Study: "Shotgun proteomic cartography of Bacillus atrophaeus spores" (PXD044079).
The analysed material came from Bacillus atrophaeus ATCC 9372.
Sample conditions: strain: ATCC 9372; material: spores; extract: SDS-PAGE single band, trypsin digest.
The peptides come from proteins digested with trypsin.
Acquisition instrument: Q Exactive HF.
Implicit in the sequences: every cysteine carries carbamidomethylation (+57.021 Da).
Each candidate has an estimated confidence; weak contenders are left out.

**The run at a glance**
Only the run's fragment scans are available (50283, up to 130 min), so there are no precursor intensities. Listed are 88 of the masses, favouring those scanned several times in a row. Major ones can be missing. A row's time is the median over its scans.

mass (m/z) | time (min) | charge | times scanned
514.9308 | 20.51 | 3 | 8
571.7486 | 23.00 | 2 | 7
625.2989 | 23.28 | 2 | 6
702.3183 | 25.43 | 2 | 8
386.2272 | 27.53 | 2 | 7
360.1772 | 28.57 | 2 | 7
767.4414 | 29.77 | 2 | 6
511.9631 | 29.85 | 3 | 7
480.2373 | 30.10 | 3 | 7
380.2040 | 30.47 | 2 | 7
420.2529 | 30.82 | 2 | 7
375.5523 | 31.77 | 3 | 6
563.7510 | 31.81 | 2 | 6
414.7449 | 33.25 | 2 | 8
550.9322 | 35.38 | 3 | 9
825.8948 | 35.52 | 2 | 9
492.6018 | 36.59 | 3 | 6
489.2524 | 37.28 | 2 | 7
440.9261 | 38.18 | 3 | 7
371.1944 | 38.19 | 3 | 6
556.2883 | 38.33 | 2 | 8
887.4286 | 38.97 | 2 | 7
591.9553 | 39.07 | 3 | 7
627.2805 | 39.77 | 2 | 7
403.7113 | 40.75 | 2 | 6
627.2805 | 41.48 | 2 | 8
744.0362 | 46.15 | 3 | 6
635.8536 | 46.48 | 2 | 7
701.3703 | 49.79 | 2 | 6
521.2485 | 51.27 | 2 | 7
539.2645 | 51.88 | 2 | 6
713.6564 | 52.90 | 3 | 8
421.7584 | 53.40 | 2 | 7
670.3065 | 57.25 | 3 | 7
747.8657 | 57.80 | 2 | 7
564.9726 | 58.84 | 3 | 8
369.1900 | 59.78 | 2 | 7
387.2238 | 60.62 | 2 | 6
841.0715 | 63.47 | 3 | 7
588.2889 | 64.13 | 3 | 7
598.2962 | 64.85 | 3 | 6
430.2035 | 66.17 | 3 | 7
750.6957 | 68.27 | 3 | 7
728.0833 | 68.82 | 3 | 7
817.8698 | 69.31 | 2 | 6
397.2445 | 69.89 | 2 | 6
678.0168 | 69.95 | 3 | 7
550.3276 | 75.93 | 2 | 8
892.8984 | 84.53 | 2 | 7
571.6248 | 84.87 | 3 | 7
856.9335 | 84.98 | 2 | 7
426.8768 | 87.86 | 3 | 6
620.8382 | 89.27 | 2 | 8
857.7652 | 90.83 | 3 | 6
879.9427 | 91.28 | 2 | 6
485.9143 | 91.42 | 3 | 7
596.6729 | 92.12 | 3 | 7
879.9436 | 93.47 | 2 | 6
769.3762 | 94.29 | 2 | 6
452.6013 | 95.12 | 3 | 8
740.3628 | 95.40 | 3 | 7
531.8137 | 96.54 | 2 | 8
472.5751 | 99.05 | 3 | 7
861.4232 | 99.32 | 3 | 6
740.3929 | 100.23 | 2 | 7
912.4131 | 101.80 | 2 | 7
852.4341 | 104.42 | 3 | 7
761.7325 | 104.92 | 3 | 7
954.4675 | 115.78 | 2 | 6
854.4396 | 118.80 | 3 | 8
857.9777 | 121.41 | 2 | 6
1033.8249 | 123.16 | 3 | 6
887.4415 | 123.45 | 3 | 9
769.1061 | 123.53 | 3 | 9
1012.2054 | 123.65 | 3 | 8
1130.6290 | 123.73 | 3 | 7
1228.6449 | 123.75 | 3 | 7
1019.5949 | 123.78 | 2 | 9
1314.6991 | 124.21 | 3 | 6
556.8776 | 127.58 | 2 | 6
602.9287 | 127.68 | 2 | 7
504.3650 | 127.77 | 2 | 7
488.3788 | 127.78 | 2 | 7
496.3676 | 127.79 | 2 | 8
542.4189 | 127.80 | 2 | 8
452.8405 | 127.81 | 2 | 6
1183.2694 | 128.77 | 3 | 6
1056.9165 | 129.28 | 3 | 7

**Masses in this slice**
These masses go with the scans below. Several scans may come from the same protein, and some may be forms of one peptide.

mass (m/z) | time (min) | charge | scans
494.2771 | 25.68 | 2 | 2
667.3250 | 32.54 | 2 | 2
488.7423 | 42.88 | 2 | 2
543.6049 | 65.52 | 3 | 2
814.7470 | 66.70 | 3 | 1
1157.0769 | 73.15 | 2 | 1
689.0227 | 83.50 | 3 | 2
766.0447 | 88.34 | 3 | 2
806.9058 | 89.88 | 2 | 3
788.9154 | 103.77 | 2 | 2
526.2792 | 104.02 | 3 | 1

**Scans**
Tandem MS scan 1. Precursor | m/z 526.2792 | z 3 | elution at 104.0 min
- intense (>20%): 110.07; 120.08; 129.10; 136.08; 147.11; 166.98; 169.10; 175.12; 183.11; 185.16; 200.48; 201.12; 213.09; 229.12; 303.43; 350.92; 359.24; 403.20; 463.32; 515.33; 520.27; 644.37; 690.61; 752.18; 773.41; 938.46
Proposed peptide: EYGVLIEEEGVALR, 90%
Source protein: 2-cys peroxiredoxin (BATR1942_04875, A0ABM5LVR2)
Fragment assignments: 136.08 = immonium Y, 175.12 = y1, 359.24 = y3, 515.33 = y5, 520.27 = precursor-18(3+), 644.37 = y6, 773.41 = y7

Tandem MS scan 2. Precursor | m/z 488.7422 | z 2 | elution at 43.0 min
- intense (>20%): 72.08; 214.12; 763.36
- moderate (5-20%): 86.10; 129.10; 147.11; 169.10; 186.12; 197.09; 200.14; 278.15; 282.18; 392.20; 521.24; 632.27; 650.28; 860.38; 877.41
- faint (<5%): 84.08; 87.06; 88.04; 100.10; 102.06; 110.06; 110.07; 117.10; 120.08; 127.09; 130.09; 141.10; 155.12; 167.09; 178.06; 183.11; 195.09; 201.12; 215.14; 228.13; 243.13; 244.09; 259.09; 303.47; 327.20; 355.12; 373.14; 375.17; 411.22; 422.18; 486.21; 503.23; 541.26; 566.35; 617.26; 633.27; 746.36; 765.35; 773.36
Proposed peptide: VNLEENMK, 99%
Source protein: 2-cys peroxiredoxin (BATR1942_04875, A0ABM5LVR2)
Fragment assignments: 72.08 = immonium V, 84.08 = immonium K-17, 86.10 = immonium L/I, 87.06 = immonium N, 102.06 = immonium E, 129.10 = y1-18, 130.09 = y1-17, 147.11 = y1, 186.12 = a2, 197.09 = b2-17, 200.14 = int. NL-28, 214.12 = b2, 228.13 = int. NL, 243.13 = int. LE, 244.09 = int. EN, 259.09 = int. EE, 278.15 = y2, 327.20 = b3, 355.12 = int. EEN-18, 373.14 = int. EEN, 375.17 = y3-17, 392.20 = y3, 503.23 = y4-18, 521.24 = y4, 632.27 = y5-18, 650.28 = y5, 763.36 = y6, 860.38 = y7-17, 877.41 = y7

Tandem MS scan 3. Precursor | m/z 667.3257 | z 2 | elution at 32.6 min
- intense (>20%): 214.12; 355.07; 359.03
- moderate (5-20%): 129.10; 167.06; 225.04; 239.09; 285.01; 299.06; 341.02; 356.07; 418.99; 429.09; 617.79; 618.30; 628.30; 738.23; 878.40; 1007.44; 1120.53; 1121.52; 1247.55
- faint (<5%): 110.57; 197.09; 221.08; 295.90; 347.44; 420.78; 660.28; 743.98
Compared with scan 2, the neutral mass is about 357.17 Da heavier. The peaks in common include that scan's b2. Moved by the same mass: scan 2's y4 to 878.40 (y7 here), y5 to 1007.44 (y8 here), y6 to 1120.53 (y9 here).
Proposed peptide: VNLEENMKNDK, 90%
Source protein: 2-cys peroxiredoxin (BATR1942_04875, A0ABM5LVR2)
Fragment assignments: 129.10 = y1-18, 197.09 = b2-17, 214.12 = b2, 617.79 = y10(2+), 618.30 = y5-17, 878.40 = y7, 1007.44 = y8, 1120.53 = y9

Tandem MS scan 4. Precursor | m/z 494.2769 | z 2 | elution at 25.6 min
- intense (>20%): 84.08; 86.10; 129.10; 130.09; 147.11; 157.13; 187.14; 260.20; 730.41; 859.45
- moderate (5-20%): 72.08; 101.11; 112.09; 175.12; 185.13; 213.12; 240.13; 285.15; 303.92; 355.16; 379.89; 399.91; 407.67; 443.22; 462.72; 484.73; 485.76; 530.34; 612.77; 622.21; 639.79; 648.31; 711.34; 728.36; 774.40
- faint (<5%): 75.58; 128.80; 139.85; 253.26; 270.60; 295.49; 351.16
Proposed peptide: KENGLGELK, 99%
Source protein: 2-cys peroxiredoxin (BATR1942_04875, A0ABM5LVR2)
Fragment assignments: 84.08 = immonium K-17, 86.10 = immonium L/I, 101.11 = a1, 129.10 = y1-18, 130.09 = y1-17, 147.11 = y1, 240.13 = b2-18, 260.20 = y2, 355.16 = b3-17, 485.76 = precursor-17(2+), 711.34 = b7-17, 728.36 = b7, 730.41 = y7, 859.45 = y8

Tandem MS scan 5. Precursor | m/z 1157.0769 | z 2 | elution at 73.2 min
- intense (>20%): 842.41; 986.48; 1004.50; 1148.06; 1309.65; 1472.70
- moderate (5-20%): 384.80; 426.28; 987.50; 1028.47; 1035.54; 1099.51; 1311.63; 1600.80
Proposed peptide: ENGLGELKYPLAADTNHEVSR, 90%
Source protein: 2-cys peroxiredoxin (BATR1942_04875, A0ABM5LVR2)
Fragment assignments: 842.41 = y7, 986.48 = b9-18, 1004.50 = b9, 1028.47 = y9, 1035.54 = y19(2+), 1099.51 = y10, 1148.06 = precursor-18(2+), 1309.65 = y12, 1472.70 = y13, 1600.80 = y14

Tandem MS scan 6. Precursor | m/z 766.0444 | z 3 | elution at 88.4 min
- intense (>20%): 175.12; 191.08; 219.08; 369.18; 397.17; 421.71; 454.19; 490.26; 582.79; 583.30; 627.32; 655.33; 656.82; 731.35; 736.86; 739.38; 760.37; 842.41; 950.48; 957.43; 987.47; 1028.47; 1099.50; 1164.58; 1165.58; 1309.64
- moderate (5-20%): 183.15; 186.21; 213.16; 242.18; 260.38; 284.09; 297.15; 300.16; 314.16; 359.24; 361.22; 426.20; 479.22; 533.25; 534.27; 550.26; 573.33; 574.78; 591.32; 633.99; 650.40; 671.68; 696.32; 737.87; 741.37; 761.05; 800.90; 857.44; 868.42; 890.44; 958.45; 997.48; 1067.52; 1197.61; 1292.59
Against scan 5, the neutral mass is about 17.03 Da lighter. Shared peaks include scan 5's y7, y9, y10 and y12. Shifted by that mass: that scan's b9 to 987.47.
Proposed peptide: EN(-nh3)GLGELKYPLAADTNHEVSR, 70%
Source protein: 2-cys peroxiredoxin (BATR1942_04875, A0ABM5LVR2), if the peptide is right
Fragment assignments: 175.12 = y1, 242.18 = int. LK, 284.09 = b3, 314.16 = y5(2+), 361.22 = y3, 369.18 = a4, 397.17 = b4, 421.71 = y7(2+), 454.19 = b5, 479.22 = y8(2+), 490.26 = y4, 550.26 = y10(2+), 627.32 = y5, 655.33 = y12(2+), 671.68 = y18(3+), 696.32 = b7, 736.86 = y13(2+), 741.37 = y6, 760.37 = precursor-17(3+), 800.90 = y14(2+), 842.41 = y7, 857.44 = y15(2+), 950.48 = y17(2+), 957.43 = y8, 987.47 = b9, 1028.47 = y9, 1099.50 = y10, 1197.61 = b11, 1309.64 = y12

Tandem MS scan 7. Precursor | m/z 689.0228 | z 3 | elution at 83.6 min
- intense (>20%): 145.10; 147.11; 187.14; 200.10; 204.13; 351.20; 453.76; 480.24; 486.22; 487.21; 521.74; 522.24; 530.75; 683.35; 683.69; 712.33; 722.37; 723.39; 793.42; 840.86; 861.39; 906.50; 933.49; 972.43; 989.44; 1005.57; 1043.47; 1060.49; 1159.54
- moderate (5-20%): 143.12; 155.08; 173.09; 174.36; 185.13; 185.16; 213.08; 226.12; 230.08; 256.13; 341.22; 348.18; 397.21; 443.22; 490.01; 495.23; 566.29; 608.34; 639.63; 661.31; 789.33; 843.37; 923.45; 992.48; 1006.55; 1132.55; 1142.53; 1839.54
Proposed peptide: QAPRFEMEAVLANKEFGK, 99%
Source protein: 2-cys peroxiredoxin (BATR1942_04875, A0ABM5LVR2)
Fragment assignments: 147.11 = y1, 185.13 = int. LA, 200.10 = b2, 204.13 = y2, 351.20 = y3, 397.21 = y7(2+), 453.76 = y8(2+), 480.24 = y4, 486.22 = b8-18(2+), 495.23 = b8(2+), 521.74 = b9-18(2+), 522.24 = b9-17(2+), 530.75 = b9(2+), 608.34 = y5, 661.31 = int. PRFEM, 683.35 = precursor-17(3+), 712.33 = b6-17, 722.37 = y6, 793.42 = y7, 843.37 = b7-17, 906.50 = y8, 933.49 = y16(2+), 972.43 = b8-17, 989.44 = b8, 1005.57 = y9, 1043.47 = b9-17, 1060.49 = b9, 1142.53 = b10-17, 1159.54 = b10

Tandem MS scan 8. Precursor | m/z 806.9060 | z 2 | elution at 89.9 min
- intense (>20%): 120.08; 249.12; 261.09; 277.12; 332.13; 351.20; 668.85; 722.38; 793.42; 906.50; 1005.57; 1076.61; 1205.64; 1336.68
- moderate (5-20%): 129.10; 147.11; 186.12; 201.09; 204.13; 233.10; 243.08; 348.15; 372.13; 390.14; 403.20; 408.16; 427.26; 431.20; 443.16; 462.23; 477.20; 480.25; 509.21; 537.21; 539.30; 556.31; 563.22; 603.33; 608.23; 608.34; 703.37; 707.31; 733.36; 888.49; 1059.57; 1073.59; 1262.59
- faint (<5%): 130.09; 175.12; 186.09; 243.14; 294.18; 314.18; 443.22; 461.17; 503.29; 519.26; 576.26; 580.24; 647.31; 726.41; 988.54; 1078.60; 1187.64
Relative to scan 7, the neutral mass is about 452.25 Da lighter. Shared peaks include scan 7's y2, y3, y4, y5, y6, y7, y8 and y9. Moved by the same mass: scan 7's b9 to 608.23 (b5 here), b10 to 707.31 (b6 here).
Proposed peptide: FEMEAVLANKEFGK, 99%
Source protein: 2-cys peroxiredoxin (BATR1942_04875, A0ABM5LVR2)
Fragment assignments: 120.08 = immonium F, 129.10 = y1-18, 130.09 = y1-17, 147.11 = y1, 186.12 = y2-18, 201.09 = int. EA, 204.13 = y2, 233.10 = int. EM-28, 243.08 = int. EM-18, 249.12 = a2, 261.09 = int. EM, 277.12 = b2, 314.18 = int. ANK, 332.13 = int. MEA, 351.20 = y3, 408.16 = b3, 431.20 = int. MEAV, 443.22 = int. ANKE, 461.17 = int. EMEA, 462.23 = y4-18, 480.25 = y4, 503.29 = y9(2+), 509.21 = a4, 537.21 = b4, 580.24 = a5, 603.33 = y11(2+), 608.23 = b5, 608.34 = y5, 668.85 = y12(2+), 707.31 = b6, 722.38 = y6, 793.42 = y7, 888.49 = y8-18, 906.50 = y8, 988.54 = y9-17, 1005.57 = y9, 1076.61 = y10, 1187.64 = y11-18, 1205.64 = y11, 1336.68 = y12

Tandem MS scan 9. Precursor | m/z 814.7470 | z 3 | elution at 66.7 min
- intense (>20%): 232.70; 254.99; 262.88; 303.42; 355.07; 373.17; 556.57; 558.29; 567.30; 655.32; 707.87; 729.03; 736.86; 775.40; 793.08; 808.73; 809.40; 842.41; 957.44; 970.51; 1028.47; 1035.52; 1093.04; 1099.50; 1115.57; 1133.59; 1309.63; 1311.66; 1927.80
Relative to scan 5, this peptide measures about 129.08 Da heavier. The peaks in common include scan 5's y7, y9, y10, y12 and y19(2+). Shifted by that mass: that scan's b9 to 1133.59 (b10 here).
Proposed peptide: KEN(deam)GLGELKYPLAADTNHEVSR, 90%
Source protein: 2-cys peroxiredoxin (BATR1942_04875, A0ABM5LVR2)
Fragment assignments: 373.17 = b3, 558.29 = b10-18(2+), 567.30 = b10(2+), 655.32 = y12(2+), 707.87 = b13(2+), 729.03 = y20(3+), 736.86 = y13(2+), 808.73 = precursor-18(3+), 842.41 = y7, 957.44 = y8, 970.51 = b9, 1028.47 = y9, 1035.52 = y19(2+), 1093.04 = y20(2+), 1099.50 = y10, 1115.57 = b10-18, 1133.59 = b10, 1309.63 = y12

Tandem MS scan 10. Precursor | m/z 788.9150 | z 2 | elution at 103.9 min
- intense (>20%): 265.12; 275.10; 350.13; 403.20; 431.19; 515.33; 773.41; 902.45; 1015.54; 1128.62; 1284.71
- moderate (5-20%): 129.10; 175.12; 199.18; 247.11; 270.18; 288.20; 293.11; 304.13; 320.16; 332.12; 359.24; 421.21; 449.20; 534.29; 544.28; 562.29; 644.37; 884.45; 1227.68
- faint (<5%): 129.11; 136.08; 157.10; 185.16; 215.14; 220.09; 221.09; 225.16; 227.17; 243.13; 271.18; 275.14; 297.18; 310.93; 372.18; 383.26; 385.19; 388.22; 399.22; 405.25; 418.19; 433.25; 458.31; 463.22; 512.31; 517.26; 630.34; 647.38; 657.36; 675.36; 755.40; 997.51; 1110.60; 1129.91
Same neutral mass as scan 1, at another charge and at about the same time. Recurring here: that scan's y1, y3, y5, y6 and y7.
Proposed peptide: EYGVLIEEEGVALR, 99%
Source protein: 2-cys peroxiredoxin (BATR1942_04875, A0ABM5LVR2)
Fragment assignments: 129.10 = int. GV-28, 129.11 = immonium R, 136.08 = immonium Y, 157.10 = int. GV, 175.12 = y1, 199.18 = int. LI-28, 215.14 = int. IE-28, 221.09 = int. YG, 227.17 = int. LI, 243.13 = int. IE, 265.12 = a2, 270.18 = int. GVL, 275.10 = b2-18, 288.20 = y2, 293.11 = b2, 320.16 = int. YGV, 332.12 = b3-18, 350.13 = b3, 359.24 = y3, 372.18 = int. IEE, 383.26 = int. GVLI, 421.21 = a4, 431.19 = b4-18, 433.25 = int. YGVL, 449.20 = b4, 458.31 = y4, 515.33 = y5, 534.29 = a5, 544.28 = b5-18, 562.29 = b5, 644.37 = y6, 647.38 = a6, 657.36 = b6-18, 675.36 = b6, 755.40 = y7-18, 773.41 = y7, 884.45 = y8-18, 902.45 = y8, 1015.54 = y9, 1128.62 = y10, 1227.68 = y11, 1284.71 = y12

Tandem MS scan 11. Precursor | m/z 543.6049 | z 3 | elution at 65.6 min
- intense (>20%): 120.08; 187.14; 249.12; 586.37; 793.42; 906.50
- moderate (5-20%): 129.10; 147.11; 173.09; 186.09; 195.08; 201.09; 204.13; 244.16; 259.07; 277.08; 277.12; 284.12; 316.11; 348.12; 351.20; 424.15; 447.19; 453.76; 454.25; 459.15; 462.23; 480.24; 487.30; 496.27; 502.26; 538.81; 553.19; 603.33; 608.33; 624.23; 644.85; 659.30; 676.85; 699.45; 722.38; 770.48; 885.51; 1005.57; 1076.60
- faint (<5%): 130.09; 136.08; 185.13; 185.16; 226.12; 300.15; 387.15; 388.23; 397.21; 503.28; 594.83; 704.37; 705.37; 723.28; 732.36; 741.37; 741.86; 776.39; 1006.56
Against scan 8, the neutral mass is about 16.00 Da heavier. Shared peaks include that scan's y5, y6, y7, y8, y9, y9(2+), y10 and y11(2+). Moved by the same mass, divided by the ion's charge: that scan's b3 to 424.15, b4 to 553.19, b5 to 624.23, y12(2+) to 676.85.
Proposed peptide: FEM(ox)EAVLANKEFGK, 99%
Source protein: 2-cys peroxiredoxin (BATR1942_04875, A0ABM5LVR2)
Fragment assignments: 120.08 = immonium F, 129.10 = y1-18, 130.09 = y1-17, 147.11 = y1, 173.09 = int. EA-28, 185.13 = int. LA, 201.09 = int. EA, 204.13 = y2, 249.12 = a2, 259.07 = int. EM(ox)-18, 277.08 = int. EM(ox), 277.12 = b2, 300.15 = int. EAV, 348.12 = int. M(ox)EA, 351.20 = y3, 397.21 = y7(2+), 424.15 = b3, 447.19 = int. M(ox)EAV, 453.76 = y8(2+), 462.23 = y4-18, 480.24 = y4, 503.28 = y9(2+), 538.81 = y10(2+), 553.19 = b4, 603.33 = y11(2+), 608.33 = y5, 624.23 = b5, 659.30 = b6-64, 676.85 = y12(2+), 704.37 = y6-18, 705.37 = y6-17, 722.38 = y6, 732.36 = y13-18(2+), 741.37 = y13(2+), 776.39 = y7-17, 793.42 = y7, 906.50 = y8, 1005.57 = y9, 1076.60 = y10

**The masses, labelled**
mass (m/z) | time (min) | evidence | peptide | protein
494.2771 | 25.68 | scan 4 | KENGLGELK | 2-cys peroxiredoxin (A0ABM5LVR2)
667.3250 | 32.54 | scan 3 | VNLEENMKNDK | 2-cys peroxiredoxin (A0ABM5LVR2)
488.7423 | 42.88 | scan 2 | VNLEENMK | 2-cys peroxiredoxin (A0ABM5LVR2)
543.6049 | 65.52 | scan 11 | FEM(ox)EAVLANKEFGK | 2-cys peroxiredoxin (A0ABM5LVR2)
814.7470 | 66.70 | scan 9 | KEN(deam)GLGELKYPLAADTNHEVSR | 2-cys peroxiredoxin (A0ABM5LVR2)
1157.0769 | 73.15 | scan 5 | ENGLGELKYPLAADTNHEVSR | 2-cys peroxiredoxin (A0ABM5LVR2)
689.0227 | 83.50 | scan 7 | QAPRFEMEAVLANKEFGK | 2-cys peroxiredoxin (A0ABM5LVR2)
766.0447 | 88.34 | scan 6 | EN(-nh3)GLGELKYPLAADTNHEVSR (uncertain) | 2-cys peroxiredoxin (A0ABM5LVR2), if the peptide is right
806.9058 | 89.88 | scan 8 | FEMEAVLANKEFGK | 2-cys peroxiredoxin (A0ABM5LVR2)
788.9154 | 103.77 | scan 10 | EYGVLIEEEGVALR | 2-cys peroxiredoxin (A0ABM5LVR2)
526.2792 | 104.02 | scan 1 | EYGVLIEEEGVALR | 2-cys peroxiredoxin (A0ABM5LVR2)

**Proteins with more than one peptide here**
- Scans 1, 2, 3, 4, 5, 7, 8, 9, 10 and 11: 8 peptides of 2-cys peroxiredoxin (BATR1942_04875, A0ABM5LVR2). These scans cover residues 9-37 and 93-128 of its 180 residues. Scan 6 may belong here too.